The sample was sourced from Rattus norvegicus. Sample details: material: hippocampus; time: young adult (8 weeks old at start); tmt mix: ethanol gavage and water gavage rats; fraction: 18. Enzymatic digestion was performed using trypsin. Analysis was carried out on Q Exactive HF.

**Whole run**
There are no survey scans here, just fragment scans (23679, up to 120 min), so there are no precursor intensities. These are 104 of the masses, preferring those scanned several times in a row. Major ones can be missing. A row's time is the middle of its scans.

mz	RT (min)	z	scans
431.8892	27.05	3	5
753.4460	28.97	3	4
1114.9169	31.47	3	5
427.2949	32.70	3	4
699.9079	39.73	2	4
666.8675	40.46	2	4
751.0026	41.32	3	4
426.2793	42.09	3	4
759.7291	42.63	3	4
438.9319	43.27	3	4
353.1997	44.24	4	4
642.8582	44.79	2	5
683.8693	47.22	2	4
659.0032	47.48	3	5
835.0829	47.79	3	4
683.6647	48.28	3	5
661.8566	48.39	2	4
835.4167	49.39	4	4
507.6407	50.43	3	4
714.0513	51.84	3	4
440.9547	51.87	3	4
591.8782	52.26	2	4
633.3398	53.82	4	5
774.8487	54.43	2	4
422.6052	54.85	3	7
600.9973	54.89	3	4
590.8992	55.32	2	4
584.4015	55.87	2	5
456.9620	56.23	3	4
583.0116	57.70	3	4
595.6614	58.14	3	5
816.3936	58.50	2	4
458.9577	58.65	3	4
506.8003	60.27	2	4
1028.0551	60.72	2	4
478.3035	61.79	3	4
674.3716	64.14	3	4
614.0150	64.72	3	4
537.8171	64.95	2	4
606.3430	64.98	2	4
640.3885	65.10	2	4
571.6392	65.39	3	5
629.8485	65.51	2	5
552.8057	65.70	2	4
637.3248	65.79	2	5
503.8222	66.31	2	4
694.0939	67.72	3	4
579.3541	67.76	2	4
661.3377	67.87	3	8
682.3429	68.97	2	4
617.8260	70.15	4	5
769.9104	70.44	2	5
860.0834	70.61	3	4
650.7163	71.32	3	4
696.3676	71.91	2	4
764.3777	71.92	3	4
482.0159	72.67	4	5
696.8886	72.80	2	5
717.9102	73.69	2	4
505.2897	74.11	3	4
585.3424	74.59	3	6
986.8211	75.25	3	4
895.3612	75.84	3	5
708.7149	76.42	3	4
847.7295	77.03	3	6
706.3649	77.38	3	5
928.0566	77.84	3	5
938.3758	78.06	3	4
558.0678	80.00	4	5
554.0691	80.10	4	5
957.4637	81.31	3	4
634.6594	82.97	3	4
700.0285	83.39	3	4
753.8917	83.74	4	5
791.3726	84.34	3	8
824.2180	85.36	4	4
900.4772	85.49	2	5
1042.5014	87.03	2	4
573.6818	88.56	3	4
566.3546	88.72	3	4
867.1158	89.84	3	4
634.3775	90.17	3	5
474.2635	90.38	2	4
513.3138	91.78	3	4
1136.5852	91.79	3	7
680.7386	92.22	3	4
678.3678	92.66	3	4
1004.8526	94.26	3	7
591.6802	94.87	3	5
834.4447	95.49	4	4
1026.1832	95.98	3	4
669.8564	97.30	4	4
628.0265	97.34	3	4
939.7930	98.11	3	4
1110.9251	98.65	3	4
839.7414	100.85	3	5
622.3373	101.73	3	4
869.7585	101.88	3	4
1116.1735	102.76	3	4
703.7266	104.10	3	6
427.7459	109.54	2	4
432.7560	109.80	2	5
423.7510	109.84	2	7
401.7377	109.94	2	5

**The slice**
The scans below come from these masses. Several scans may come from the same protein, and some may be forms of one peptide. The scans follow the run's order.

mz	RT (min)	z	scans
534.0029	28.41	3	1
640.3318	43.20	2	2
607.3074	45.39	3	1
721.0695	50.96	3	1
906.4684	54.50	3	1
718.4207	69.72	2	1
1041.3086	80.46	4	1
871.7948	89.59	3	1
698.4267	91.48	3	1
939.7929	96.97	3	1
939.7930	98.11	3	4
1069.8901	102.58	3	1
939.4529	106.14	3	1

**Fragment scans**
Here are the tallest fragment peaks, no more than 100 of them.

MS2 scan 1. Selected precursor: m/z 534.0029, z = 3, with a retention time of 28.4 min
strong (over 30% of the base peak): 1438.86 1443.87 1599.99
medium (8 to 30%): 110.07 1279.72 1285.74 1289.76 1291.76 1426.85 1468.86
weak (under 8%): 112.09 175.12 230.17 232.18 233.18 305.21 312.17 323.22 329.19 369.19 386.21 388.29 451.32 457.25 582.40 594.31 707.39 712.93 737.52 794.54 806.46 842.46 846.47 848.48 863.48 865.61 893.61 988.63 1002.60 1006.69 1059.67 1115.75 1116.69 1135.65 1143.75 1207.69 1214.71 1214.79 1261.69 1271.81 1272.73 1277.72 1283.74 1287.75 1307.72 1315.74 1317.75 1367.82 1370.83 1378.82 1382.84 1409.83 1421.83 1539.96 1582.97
Labelled peaks: 175.12 [y1], 329.19 [y3], 386.21 [y4], 457.25 [y5], 594.31 [y6], 707.39 [y7], 806.46 [y8], 863.48 [y9], 737.52 [b1], 794.54 [b2], 893.61 [b3], 1006.69 [b4], 1143.75 [b5], 1214.79 [b6], 1271.81 [b7], 312.17 [y3-NH3], 369.19 [y4-NH3], 865.61 [a3], 1115.75 [a5], 1599.99 [prec], 110.07 [H immonium], 112.09 [R-NH3 immonium], 305.21 [cleaved tag]
Match: [TMTpro]-K[TMTpro]GVLHAGPGR (prob. 90%)
Source protein: DENN domain-containing protein 11 (Dennd11, Q0PGW2)

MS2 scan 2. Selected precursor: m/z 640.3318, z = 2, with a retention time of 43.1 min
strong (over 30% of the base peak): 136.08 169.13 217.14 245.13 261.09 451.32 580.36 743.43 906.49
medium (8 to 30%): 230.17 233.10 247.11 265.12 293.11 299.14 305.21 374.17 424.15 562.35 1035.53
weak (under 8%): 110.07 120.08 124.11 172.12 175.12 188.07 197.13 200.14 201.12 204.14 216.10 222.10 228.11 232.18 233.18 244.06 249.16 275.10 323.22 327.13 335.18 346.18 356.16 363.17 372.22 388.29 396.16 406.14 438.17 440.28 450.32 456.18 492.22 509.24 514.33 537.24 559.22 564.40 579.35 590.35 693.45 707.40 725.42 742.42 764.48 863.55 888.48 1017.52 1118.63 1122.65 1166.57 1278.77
Labelled peaks: 451.32 [y1], 580.36 [y2], 743.43 [y3], 906.49 [y4], 1035.53 [y5], 1166.57 [y6], 245.13 [b2], 374.17 [b3], 537.24 [b4], 562.35 [y2-H2O], 725.42 [y3-H2O], 888.48 [y4-H2O], 1017.52 [y5-H2O], 356.16 [b3-H2O], 217.14 [a2], 346.18 [a3], 509.24 [a4], 233.10 [int. ME-CO], 261.09 [int. ME], 265.12 [int. EY-CO], 275.10 [int. EY-H2O], 293.11 [int. EY], 299.14 [int. YY-CO], 327.13 [int. YY], 406.14 [int. MEY-H2O], 424.15 [int. MEY], 438.17 [int. EYY-H2O], 456.18 [int. EYY], 136.08 [Y immonium], 305.21 [cleaved tag]
Match: IMEYYEK[TMTpro] (prob. 99%)
Source protein: V-type proton ATPase subunit E 1 (Atp6v1e1, Q6PCU2)

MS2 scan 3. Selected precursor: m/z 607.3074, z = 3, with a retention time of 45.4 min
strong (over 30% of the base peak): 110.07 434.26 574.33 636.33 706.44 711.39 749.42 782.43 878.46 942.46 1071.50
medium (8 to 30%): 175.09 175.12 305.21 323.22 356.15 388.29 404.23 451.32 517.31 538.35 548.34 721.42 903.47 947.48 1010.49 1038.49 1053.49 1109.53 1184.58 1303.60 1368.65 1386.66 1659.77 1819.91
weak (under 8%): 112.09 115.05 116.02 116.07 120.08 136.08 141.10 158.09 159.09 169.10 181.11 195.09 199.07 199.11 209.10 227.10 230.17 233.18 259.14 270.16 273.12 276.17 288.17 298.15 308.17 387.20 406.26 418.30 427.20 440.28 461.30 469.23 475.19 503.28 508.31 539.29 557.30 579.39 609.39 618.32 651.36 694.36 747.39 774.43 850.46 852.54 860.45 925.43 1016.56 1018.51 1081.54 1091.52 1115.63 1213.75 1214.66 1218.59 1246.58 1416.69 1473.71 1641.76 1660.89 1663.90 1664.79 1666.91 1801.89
Labelled peaks: 175.12 [y1], 276.17 [y2], 404.23 [y4], 517.31 [y5], 574.33 [y6], 711.39 [y7], 782.43 [y8], 942.46 [y9], 1071.50 [y10], 1184.58 [y11], 1386.66 [y12], 434.26 [b1], 636.33 [b2], 749.42 [b3], 878.46 [b4], 1038.49 [b5], 1109.53 [b6], 1246.58 [b7], 1303.60 [b8], 1416.69 [b9], 1473.71 [b10], 158.09 [y1-NH3], 259.14 [y2-NH3], 387.20 [y4-NH3], 557.30 [y6-NH3], 694.36 [y7-NH3], 925.43 [y9-NH3], 1053.49 [y10-H2O], 1368.65 [y12-H2O], 618.32 [b2-H2O], 860.45 [b4-H2O], 1091.52 [b6-H2O], 406.26 [a1], 721.42 [a3], 850.46 [a4], 1010.49 [a5], 1218.59 [a7], 1819.91 [prec], 181.11 [int. AH-CO], 195.09 [int. HG], 209.10 [int. AH], 308.17 [int. HGI], 110.07 [H immonium], 112.09 [R-NH3 immonium], 159.09 [W immonium], 305.21 [cleaved tag]
Match: [TMTpro]-EW[Oxidation]IEC[Carbamidomethyl]AHGIGATR (prob. 90%)
Source protein: NADH dehydrogenase [ubiquinone] iron-sulfur protein 5 (rCG_31129, A6IS32)

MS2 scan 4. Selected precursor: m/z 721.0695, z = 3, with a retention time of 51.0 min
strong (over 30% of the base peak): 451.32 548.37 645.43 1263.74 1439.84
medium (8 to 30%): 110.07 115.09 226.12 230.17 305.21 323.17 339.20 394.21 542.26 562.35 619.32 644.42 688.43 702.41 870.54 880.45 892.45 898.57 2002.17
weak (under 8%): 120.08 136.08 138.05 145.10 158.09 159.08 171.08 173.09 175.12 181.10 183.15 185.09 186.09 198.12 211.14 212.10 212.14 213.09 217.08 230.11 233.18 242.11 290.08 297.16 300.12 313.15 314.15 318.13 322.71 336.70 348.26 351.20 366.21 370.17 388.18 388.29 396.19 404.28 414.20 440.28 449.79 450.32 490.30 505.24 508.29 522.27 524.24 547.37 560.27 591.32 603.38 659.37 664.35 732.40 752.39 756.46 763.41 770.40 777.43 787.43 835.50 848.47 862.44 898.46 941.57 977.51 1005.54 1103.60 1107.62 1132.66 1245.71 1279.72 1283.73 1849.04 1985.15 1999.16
Labelled peaks: 451.32 [y1], 548.37 [y2], 645.43 [y3], 870.54 [y5], 941.57 [y6], 1263.74 [y9], 173.09 [b2], 560.27 [b6], 770.40 [b8], 898.46 [b9], 756.46 [y4-NH3], 313.15 [b4-H2O], 414.20 [b5-H2O], 542.26 [b6-H2O], 752.39 [b8-H2O], 880.45 [b9-H2O], 145.10 [a2], 212.10 [int. ATG-H2O], 230.11 [int. ATG], 297.16 [int. PQA], 323.17 [int. QPP], 339.20 [int. QPL], 388.18 [int. TGTQ], 394.21 [int. PPQA], 522.27 [int. PQAPQ], 619.32 [int. PPQAPQ], 305.21 [cleaved tag]
Match: TATGTQPLQPPQAPQPPK[TMTpro] (prob. 95%)
Source protein: RAB GTPase activating protein 1-like (Rabgap1l, A0A8I6AXS5)

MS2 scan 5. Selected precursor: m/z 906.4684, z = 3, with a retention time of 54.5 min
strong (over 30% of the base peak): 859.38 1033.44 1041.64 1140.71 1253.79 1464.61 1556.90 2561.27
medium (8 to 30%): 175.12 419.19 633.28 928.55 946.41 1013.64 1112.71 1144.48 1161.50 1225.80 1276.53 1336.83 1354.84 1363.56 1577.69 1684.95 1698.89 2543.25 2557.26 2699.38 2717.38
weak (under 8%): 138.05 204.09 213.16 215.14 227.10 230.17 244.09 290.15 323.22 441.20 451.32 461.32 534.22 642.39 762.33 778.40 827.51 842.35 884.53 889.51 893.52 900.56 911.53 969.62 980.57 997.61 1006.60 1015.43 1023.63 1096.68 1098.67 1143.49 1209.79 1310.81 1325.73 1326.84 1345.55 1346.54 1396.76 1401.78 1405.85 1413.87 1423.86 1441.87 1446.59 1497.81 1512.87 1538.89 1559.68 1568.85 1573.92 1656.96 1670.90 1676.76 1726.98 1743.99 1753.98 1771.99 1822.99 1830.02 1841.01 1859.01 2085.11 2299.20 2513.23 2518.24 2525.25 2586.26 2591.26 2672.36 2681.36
Labelled peaks: 175.12 [y1], 290.15 [y2], 419.19 [y3], 534.22 [y4], 633.28 [y5], 762.33 [y6], 859.38 [y7], 946.41 [y8], 1033.44 [y9], 1161.50 [y10], 1276.53 [y11], 1363.56 [y12], 1464.61 [y13], 1577.69 [y14], 1676.76 [y15], 461.32 [b1], 827.51 [b5], 928.55 [b6], 1041.64 [b7], 1140.71 [b8], 1253.79 [b9], 1354.84 [b10], 1441.87 [b11], 1556.90 [b12], 1684.95 [b13], 1771.99 [b14], 1859.01 [b15], 2085.11 [b17], 2299.20 [b19], 842.35 [y7-NH3], 1015.43 [y9-H2O], 1143.49 [y10-H2O], 1144.48 [y10-NH3], 1345.55 [y12-H2O], 1346.54 [y12-NH3], 1446.59 [y13-H2O], 1559.68 [y14-H2O], 642.39 [b3-NH3], 911.53 [b6-NH3], 1023.63 [b7-H2O], 1336.83 [b10-H2O], 1423.86 [b11-H2O], 1538.89 [b12-H2O], 1753.98 [b14-H2O], 1841.01 [b15-H2O], 900.56 [a6], 1013.64 [a7], 1112.71 [a8], 1225.80 [a9], 1326.84 [a10], 1413.87 [a11], 1656.96 [a13], 1743.99 [a14], 2717.38 [prec], 213.16 [int. LV], 215.14 [int. TL], 227.10 [int. PE], 244.09 [int. DQ], 441.20 [int. PEVD]
Match: [TMTpro]-RPTPATLVLTSDQSSPEVDEDR (prob. 99%)
Source protein: Protein phosphatase 1 regulatory subunit 1A (Ppp1r1a, P19103)

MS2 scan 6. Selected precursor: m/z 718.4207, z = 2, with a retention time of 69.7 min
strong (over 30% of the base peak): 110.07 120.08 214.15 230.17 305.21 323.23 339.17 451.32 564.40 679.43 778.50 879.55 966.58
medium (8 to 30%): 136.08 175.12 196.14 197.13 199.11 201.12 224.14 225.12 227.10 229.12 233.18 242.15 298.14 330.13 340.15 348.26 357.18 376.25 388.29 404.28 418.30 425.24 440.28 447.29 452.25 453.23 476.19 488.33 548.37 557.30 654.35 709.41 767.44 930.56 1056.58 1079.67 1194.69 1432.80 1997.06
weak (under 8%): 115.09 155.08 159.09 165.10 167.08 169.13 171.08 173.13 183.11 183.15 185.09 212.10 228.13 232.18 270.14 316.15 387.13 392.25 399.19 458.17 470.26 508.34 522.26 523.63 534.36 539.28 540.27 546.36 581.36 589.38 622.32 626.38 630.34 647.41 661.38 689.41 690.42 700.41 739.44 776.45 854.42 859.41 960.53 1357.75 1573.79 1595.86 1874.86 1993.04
Labelled peaks: 451.32 [y1], 564.40 [y2], 679.43 [y3], 778.50 [y4], 879.55 [y5], 966.58 [y6], 1079.67 [y7], 1194.69 [y8], 242.15 [b2], 357.18 [b3], 470.26 [b4], 557.30 [b5], 224.14 [b2-H2O], 225.12 [b2-NH3], 339.17 [b3-H2O], 340.15 [b3-NH3], 452.25 [b4-H2O], 453.23 [b4-NH3], 539.28 [b5-H2O], 540.27 [b5-NH3], 854.42 [b8-H2O], 214.15 [a2], 709.41 [prec-H2O++], 173.13 [int. LS-CO], 183.11 [int. LS-H2O], 201.12 [int. LS], 229.12 [int. ID], 298.14 [int. DLS-H2O], 316.15 [int. DLS], 305.21 [cleaved tag]
Match: QIDLSTVDLK[TMTpro] (prob. 99%)
Source protein: Mesencephalic astrocyte-derived neurotrophic factor (Manf, P0C5H9)

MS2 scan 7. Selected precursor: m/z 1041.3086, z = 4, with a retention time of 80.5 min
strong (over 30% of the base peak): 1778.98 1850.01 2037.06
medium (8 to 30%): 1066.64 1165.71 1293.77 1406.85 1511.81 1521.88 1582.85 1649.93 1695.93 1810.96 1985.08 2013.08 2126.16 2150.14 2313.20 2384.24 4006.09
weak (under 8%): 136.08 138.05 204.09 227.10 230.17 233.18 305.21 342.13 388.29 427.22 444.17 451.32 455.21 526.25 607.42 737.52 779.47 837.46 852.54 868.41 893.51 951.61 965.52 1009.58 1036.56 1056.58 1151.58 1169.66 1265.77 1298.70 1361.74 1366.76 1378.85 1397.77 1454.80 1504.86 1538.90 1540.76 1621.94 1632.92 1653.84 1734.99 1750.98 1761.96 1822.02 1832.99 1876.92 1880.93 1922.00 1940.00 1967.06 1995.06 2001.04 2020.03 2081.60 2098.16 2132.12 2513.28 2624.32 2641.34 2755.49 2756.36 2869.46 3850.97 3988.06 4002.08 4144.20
Labelled peaks: 451.32 [y1], 607.42 [y2], 779.47 [y4], 893.51 [y5], 1056.58 [y6], 1169.66 [y7], 1298.70 [y8], 1397.77 [y9], 1454.80 [y10], 1511.81 [y11], 1582.85 [y12], 1695.93 [y13], 1810.96 [y14], 1940.00 [y15], 2037.06 [y16], 2150.14 [y17], 2313.20 [y18], 2384.24 [y19], 2513.28 [y20], 2641.34 [y21], 2756.36 [y22], 2869.46 [y23], 737.52 [b1], 852.54 [b2], 951.61 [b3], 1066.64 [b4], 1165.71 [b5], 1293.77 [b6], 1406.85 [b7], 1521.88 [b8], 1649.93 [b9], 1778.98 [b10], 1850.01 [b11], 2013.08 [b12], 2126.16 [b13], 1922.00 [y15-H2O], 2020.03 [y16-NH3], 2132.12 [y17-H2O], 2624.32 [y21-NH3], 1504.86 [b8-NH3], 1761.96 [b10-NH3], 1832.99 [b11-NH3], 1995.06 [b12-H2O], 1265.77 [a6], 1378.85 [a7], 1621.94 [a9], 1750.98 [a10], 1822.02 [a11], 1985.08 [a12], 2098.16 [a13], 2081.60 [prec++], 227.10 [int. PE], 342.13 [int. PED], 444.17 [int. DQEA], 455.21 [int. LPED], 526.25 [int. PEDIA], 136.08 [Y immonium], 305.21 [cleaved tag]
Match: [TMTpro]-K[TMTpro]DVDVQIDQEAYLPEDIAGGVEIYNGDRK[TMTpro] (prob. 99%)
Source protein: a variant or close relative of V-type proton ATPase subunit E 1 (Atp6v1e1, Q6PCU2)

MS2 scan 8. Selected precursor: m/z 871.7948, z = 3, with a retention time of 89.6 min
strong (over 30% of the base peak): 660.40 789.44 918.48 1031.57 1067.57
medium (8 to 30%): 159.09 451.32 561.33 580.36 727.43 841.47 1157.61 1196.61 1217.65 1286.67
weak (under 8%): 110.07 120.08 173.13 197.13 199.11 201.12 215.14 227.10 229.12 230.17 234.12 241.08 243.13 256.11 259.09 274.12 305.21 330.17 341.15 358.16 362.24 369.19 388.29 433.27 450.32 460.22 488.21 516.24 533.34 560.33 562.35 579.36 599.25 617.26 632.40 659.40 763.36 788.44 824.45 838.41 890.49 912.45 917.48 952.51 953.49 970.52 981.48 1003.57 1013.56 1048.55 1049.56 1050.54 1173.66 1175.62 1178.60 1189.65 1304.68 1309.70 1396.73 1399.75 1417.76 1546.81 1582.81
Labelled peaks: 451.32 [y1], 580.36 [y2], 727.43 [y3], 841.47 [y4], 970.52 [y5], 1067.57 [y6], 1196.61 [y7], 1309.70 [y8], 1396.73 [y9], 1582.81 [y10], 362.24 [b1], 433.27 [b2], 561.33 [b3], 660.40 [b4], 789.44 [b5], 918.48 [b6], 1031.57 [b7], 1217.65 [b8], 1304.68 [b9], 1417.76 [b10], 1546.81 [b11], 562.35 [y2-H2O], 824.45 [y4-NH3], 952.51 [y5-H2O], 953.49 [y5-NH3], 1049.56 [y6-H2O], 1050.54 [y6-NH3], 1178.60 [y7-H2O], 1013.56 [b7-H2O], 1286.67 [b9-H2O], 1399.75 [b10-H2O], 533.34 [a3], 632.40 [a4], 890.49 [a6], 1003.57 [a7], 1189.65 [a8], 173.13 [int. SL-CO], 199.11 [int. EP-CO], 201.12 [int. SL], 215.14 [int. EI-CO], 227.10 [int. EP], 229.12 [int. VE], 241.08 [int. EE-H2O], 243.13 [int. EI], 256.11 [int. WS-H2O], 259.09 [int. EE], 274.12 [int. WS], 330.17 [int. SLE], 341.15 [int. PEN], 358.16 [int. VEE], 488.21 [int. PENF], 516.24 [int. EIWS], 617.26 [int. PENFE], 120.08 [F immonium], 159.09 [W immonium], 305.21 [cleaved tag]
Match: [TMTpro]-GAQVEEIWSLEPENFEK[TMTpro] (prob. 99%)
Source protein: Ubiquitin carboxyl-terminal hydrolase (Uchl5, A6ICP4)

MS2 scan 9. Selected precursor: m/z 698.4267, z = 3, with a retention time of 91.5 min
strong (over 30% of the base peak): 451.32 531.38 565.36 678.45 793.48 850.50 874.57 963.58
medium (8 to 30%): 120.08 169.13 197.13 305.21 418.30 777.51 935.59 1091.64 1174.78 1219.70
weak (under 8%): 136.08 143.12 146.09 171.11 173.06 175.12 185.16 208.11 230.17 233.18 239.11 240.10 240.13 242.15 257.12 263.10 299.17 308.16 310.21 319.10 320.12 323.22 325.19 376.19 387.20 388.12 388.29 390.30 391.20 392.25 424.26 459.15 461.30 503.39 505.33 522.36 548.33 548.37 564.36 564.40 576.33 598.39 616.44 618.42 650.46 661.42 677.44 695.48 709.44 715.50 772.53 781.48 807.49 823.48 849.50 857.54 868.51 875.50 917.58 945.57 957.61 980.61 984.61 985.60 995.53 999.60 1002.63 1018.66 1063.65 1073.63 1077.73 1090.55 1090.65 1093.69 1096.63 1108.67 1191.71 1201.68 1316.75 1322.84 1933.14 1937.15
Labelled peaks: 451.32 [y1], 565.36 [y2], 777.51 [y4], 874.57 [y5], 1002.63 [y6], 418.30 [b1], 531.38 [b2], 678.45 [b3], 793.48 [b4], 850.50 [b5], 963.58 [b6], 1091.64 [b7], 1219.70 [b8], 1316.75 [b9], 548.33 [y2-NH3], 661.42 [y3-NH3], 857.54 [y5-NH3], 985.60 [y6-NH3], 945.57 [b6-H2O], 1073.63 [b7-H2O], 1201.68 [b8-H2O], 390.30 [a1], 503.39 [a2], 650.46 [a3], 935.59 [a6], 1063.65 [a7], 1191.71 [a8], 143.12 [int. GL-CO], 169.13 [int. PV-CO], 171.11 [int. GL], 173.06 [int. DG], 197.13 [int. PV], 242.15 [int. LQ], 257.12 [int. QQ], 263.10 [int. FD], 299.17 [int. GLQ], 310.21 [int. PVL], 320.12 [int. FDG], 325.19 [int. QPV], 376.19 [int. LFD], 424.26 [int. PVLN], 120.08 [F immonium], 305.21 [cleaved tag]
Match: [TMTpro]-LLFDGLQQPVLNK[TMTpro] (prob. 99%)
Source protein: Sorting nexin 14 (Snx14, A0A8I6AT69)

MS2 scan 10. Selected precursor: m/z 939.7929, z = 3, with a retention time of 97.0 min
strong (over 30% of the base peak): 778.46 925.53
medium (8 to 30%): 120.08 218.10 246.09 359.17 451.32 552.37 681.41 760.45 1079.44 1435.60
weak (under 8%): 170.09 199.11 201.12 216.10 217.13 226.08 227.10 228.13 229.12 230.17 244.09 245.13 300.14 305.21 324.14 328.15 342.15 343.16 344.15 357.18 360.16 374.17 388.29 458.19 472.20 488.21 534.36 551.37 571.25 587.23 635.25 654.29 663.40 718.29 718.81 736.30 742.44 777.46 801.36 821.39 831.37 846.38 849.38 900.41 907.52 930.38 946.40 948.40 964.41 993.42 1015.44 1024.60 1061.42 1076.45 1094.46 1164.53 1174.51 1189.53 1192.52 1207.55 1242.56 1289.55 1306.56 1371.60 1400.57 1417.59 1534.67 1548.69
Labelled peaks: 451.32 [y1], 552.37 [y2], 681.41 [y3], 778.46 [y4], 925.53 [y5], 1024.60 [y6], 246.09 [b2], 359.17 [b3], 846.38 [b7], 993.42 [b8], 1094.46 [b9], 1207.55 [b10], 534.36 [y2-H2O], 663.40 [y3-H2O], 760.45 [y4-H2O], 907.52 [y5-H2O], 342.15 [b3-NH3], 1076.45 [b9-H2O], 1189.53 [b10-H2O], 218.10 [a2], 199.11 [int. PE-CO], 201.12 [int. ID-CO], 216.10 [int. DQ-CO], 217.13 [int. PF-CO], 227.10 [int. PE], 228.13 [int. LN], 229.12 [int. ID], 244.09 [int. DQ], 245.13 [int. PF], 328.15 [int. PET], 343.16 [int. DLN], 344.15 [int. IDD], 357.18 [int. LNE], 360.16 [int. PFD], 374.17 [int. FPE], 458.19 [int. DDLN], 472.20 [int. DLNE], 488.21 [int. PFDQ], 635.25 [int. PFDQM[Oxidation]], 736.30 [int. PFDQM[Oxidation]T], 120.08 [F immonium], 305.21 [cleaved tag]
Match: NMIPFDQM[Oxidation]TIDDLNEVFPETK[TMTpro] (prob. 98%)
Source protein: ATP synthase peripheral stalk subunit d, mitochondrial (Atp5pd, P31399)

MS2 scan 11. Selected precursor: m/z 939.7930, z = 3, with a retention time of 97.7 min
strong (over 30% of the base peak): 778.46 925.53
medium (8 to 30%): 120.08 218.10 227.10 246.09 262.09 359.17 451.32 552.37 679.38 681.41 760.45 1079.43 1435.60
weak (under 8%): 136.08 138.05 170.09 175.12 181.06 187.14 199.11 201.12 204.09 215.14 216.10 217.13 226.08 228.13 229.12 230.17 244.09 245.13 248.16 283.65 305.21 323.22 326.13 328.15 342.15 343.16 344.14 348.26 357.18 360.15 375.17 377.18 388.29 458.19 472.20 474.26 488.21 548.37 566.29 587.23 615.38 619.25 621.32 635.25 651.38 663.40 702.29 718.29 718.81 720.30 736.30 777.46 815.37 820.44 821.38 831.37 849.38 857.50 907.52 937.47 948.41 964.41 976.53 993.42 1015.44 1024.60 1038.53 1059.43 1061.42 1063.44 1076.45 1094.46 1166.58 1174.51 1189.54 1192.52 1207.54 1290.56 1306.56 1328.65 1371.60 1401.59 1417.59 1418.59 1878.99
Same precursor as scan 10. Recurring here: that scan's b9, b10, y1, y2, y3, y4, y5 and y6.
Labelled peaks: 451.32 [y1], 552.37 [y2], 681.41 [y3], 778.46 [y4], 925.53 [y5], 1024.60 [y6], 246.09 [b2], 359.17 [b3], 993.42 [b8], 1094.46 [b9], 1207.54 [b10], 663.40 [y3-H2O], 760.45 [y4-H2O], 907.52 [y5-H2O], 342.15 [b3-NH3], 1076.45 [b9-H2O], 1189.54 [b10-H2O], 218.10 [a2], 187.14 [int. TI-CO], 199.11 [int. PE-CO], 201.12 [int. ID-CO], 215.14 [int. TI], 216.10 [int. DQ-CO], 217.13 [int. PF-CO], 227.10 [int. PE], 228.13 [int. LN], 229.12 [int. ID], 244.09 [int. DQ], 245.13 [int. PF], 328.15 [int. PET], 343.16 [int. DLN], 344.14 [int. IDD], 357.18 [int. LNE], 360.15 [int. PFD], 458.19 [int. DDLN], 472.20 [int. DLNE], 488.21 [int. PFDQ], 635.25 [int. PFDQM[Oxidation]], 736.30 [int. PFDQM[Oxidation]T], 120.08 [F immonium], 305.21 [cleaved tag]
Match: NMIPFDQM[Oxidation]TIDDLNEVFPETK[TMTpro] (prob. 85%); else NMIP[Oxidation]FDQMTIDDLNEVFPETK[TMTpro] (prob. 10%)
Source protein: ATP synthase peripheral stalk subunit d, mitochondrial (Atp5pd, P31399)

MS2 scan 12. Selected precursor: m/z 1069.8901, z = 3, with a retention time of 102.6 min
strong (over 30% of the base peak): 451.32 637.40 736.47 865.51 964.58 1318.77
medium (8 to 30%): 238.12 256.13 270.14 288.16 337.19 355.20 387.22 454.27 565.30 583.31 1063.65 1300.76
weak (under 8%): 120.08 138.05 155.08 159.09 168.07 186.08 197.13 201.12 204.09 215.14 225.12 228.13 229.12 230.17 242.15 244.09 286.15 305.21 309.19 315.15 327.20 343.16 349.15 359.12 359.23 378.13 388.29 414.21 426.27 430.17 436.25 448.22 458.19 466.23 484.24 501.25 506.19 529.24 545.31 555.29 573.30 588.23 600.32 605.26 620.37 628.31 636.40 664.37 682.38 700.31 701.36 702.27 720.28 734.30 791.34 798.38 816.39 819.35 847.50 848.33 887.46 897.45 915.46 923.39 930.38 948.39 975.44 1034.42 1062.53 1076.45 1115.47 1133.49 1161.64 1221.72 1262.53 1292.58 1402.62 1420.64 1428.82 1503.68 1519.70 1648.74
Labelled peaks: 451.32 [y1], 637.40 [y2], 736.47 [y3], 865.51 [y4], 964.58 [y5], 1063.65 [y6], 1221.72 [y8], 1318.77 [y9], 288.16 [b3], 387.22 [b4], 573.30 [b5], 701.36 [b6], 816.39 [b7], 915.46 [b8], 1062.53 [b9], 1292.58 [b11], 1420.64 [b12], 1519.70 [b13], 1648.74 [b14], 620.37 [y2-NH3], 847.50 [y4-H2O], 1300.76 [y9-H2O], 1428.82 [y10-H2O], 270.14 [b3-H2O], 555.29 [b5-H2O], 798.38 [b7-H2O], 897.45 [b8-H2O], 1402.62 [b12-H2O], 359.23 [a4], 545.31 [a5], 887.46 [a8], 155.08 [int. PG], 201.12 [int. SI], 228.13 [int. QV], 229.12 [int. VE], 238.12 [int. PGT-H2O], 242.15 [int. LQ], 244.09 [int. QD], 256.13 [int. PGT], 286.15 [int. VW], 315.15 [int. WQ], 343.16 [int. QDV], 355.20 [int. PGTV], 359.12 [int. DDQ], 378.13 [int. FDD], 414.21 [int. VWQ], 430.17 [int. WQD], 454.27 [int. PGTVV], 458.19 [int. DDQV], 506.19 [int. FDDQ], 529.24 [int. VWQD], 583.31 [int. PGTVVE], 120.08 [F immonium], 159.09 [W immonium], 305.21 [cleaved tag]
Match: SSIVWQDVFDDQVELQPGTVVEVWK[TMTpro] (prob. 99%)
Source protein: Beta-hexosaminidase subunit beta (Hexb, Q6AXR4)

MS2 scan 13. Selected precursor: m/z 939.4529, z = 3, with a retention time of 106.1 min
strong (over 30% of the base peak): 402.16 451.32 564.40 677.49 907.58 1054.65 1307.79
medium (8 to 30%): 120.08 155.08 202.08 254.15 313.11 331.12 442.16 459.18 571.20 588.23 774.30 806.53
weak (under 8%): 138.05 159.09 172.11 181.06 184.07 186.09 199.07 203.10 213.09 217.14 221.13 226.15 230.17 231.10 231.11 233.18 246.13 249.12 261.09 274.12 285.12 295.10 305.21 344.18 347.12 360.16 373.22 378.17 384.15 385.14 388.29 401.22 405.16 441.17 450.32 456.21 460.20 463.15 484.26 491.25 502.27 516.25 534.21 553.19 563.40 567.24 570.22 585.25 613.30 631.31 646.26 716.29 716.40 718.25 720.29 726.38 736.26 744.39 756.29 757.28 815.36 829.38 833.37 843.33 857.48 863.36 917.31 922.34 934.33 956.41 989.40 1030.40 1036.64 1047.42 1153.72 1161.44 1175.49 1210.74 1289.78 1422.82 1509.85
Labelled peaks: 451.32 [y1], 564.40 [y2], 677.49 [y3], 806.53 [y4], 907.58 [y5], 1054.65 [y6], 1153.72 [y7], 1210.74 [y8], 1307.79 [y9], 1422.82 [y10], 1509.85 [y11], 331.12 [b3], 402.16 [b4], 459.18 [b5], 588.23 [b6], 774.30 [b7], 934.33 [b8], 1047.42 [b9], 1036.64 [y6-H2O], 1289.78 [y9-H2O], 199.07 [b2-H2O], 313.11 [b3-H2O], 384.15 [b4-H2O], 385.14 [b4-NH3], 441.17 [b5-H2O], 442.16 [b5-NH3], 570.22 [b6-H2O], 571.20 [b6-NH3], 756.29 [b7-H2O], 757.28 [b7-NH3], 917.31 [b8-NH3], 1030.40 [b9-NH3], 1161.44 [b10-NH3], 155.08 [int. PG], 184.07 [int. SN-H2O], 186.09 [int. NA], 202.08 [int. SN], 203.10 [int. TE-CO], 213.09 [int. DP], 221.13 [int. FT-CO], 231.10 [int. TE], 231.11 [int. FT-H2O], 246.13 [int. C[Carbamidomethyl]L-CO], 249.12 [int. FT], 254.15 [int. PGV], 261.09 [int. ME], 274.12 [int. C[Carbamidomethyl]L], 344.18 [int. TEL], 347.12 [int. WC[Carbamidomethyl]], 360.16 [int. FTE-H2O], 378.17 [int. FTE], 401.22 [int. PGVF], 405.16 [int. C[Carbamidomethyl]LM], 460.20 [int. WC[Carbamidomethyl]L], 463.15 [int. MESD], 491.25 [int. FTEL], 502.27 [int. PGVFT], 534.21 [int. C[Carbamidomethyl]LME], 631.31 [int. PGVFTE], 120.08 [F immonium], 159.09 [W immonium], 305.21 [cleaved tag]
Match: [Acetyl]-SSNAGEWC[Carbamidomethyl]LMESDPGVFTELIK[TMTpro] (prob. 99%)
Source protein: Ubiquitin carboxyl-terminal hydrolase (Uchl5, A6ICP4)

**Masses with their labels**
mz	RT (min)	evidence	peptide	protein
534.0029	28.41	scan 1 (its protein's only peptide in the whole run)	[TMTpro]-K[TMTpro]GVLHAGPGR	Dennd11 (rests on one peptide)
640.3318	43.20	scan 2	IMEYYEK[TMTpro]	Atp6v1e1
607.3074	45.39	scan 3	[TMTpro]-EW[Oxidation]IEC[Carbamidomethyl]AHGIGATR	NADH dehydrogenase [ubiquinone] iron-sulfur protein 5 (A6IS32)
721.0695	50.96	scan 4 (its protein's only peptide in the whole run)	TATGTQPLQPPQAPQPPK[TMTpro]	Rabgap1l (rests on one peptide)
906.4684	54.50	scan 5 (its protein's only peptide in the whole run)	[TMTpro]-RPTPATLVLTSDQSSPEVDEDR	Ppp1r1a (rests on one peptide)
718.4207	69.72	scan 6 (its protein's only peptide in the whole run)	QIDLSTVDLK[TMTpro]	Manf (rests on one peptide)
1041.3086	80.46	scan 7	[TMTpro]-K[TMTpro]DVDVQIDQEAYLPEDIAGGVEIYNGDRK[TMTpro]	a variant or close relative of Atp6v1e1
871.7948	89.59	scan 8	[TMTpro]-GAQVEEIWSLEPENFEK[TMTpro]	Uchl5
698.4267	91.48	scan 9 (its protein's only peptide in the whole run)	[TMTpro]-LLFDGLQQPVLNK[TMTpro]	Snx14 (rests on one peptide)
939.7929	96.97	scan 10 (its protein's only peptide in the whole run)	NMIPFDQM[Oxidation]TIDDLNEVFPETK[TMTpro]	Atp5pd (rests on one peptide)
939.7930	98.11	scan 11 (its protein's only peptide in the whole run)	NMIPFDQM[Oxidation]TIDDLNEVFPETK[TMTpro] (site uncertain)	Atp5pd (rests on one peptide)
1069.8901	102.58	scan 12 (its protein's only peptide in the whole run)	SSIVWQDVFDDQVELQPGTVVEVWK[TMTpro]	Hexb (rests on one peptide)
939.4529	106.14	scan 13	[Acetyl]-SSNAGEWC[Carbamidomethyl]LMESDPGVFTELIK[TMTpro]	Uchl5

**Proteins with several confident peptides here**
- Scans 2 and 7: 2 peptides of V-type proton ATPase subunit E 1 (Atp6v1e1, Q6PCU2) or of its close relatives.
- Scans 8 and 13: 2 peptides of Ubiquitin carboxyl-terminal hydrolase (Uchl5, A6ICP4). These scans cover residues 2-23 and 29-45 of its 329 residues.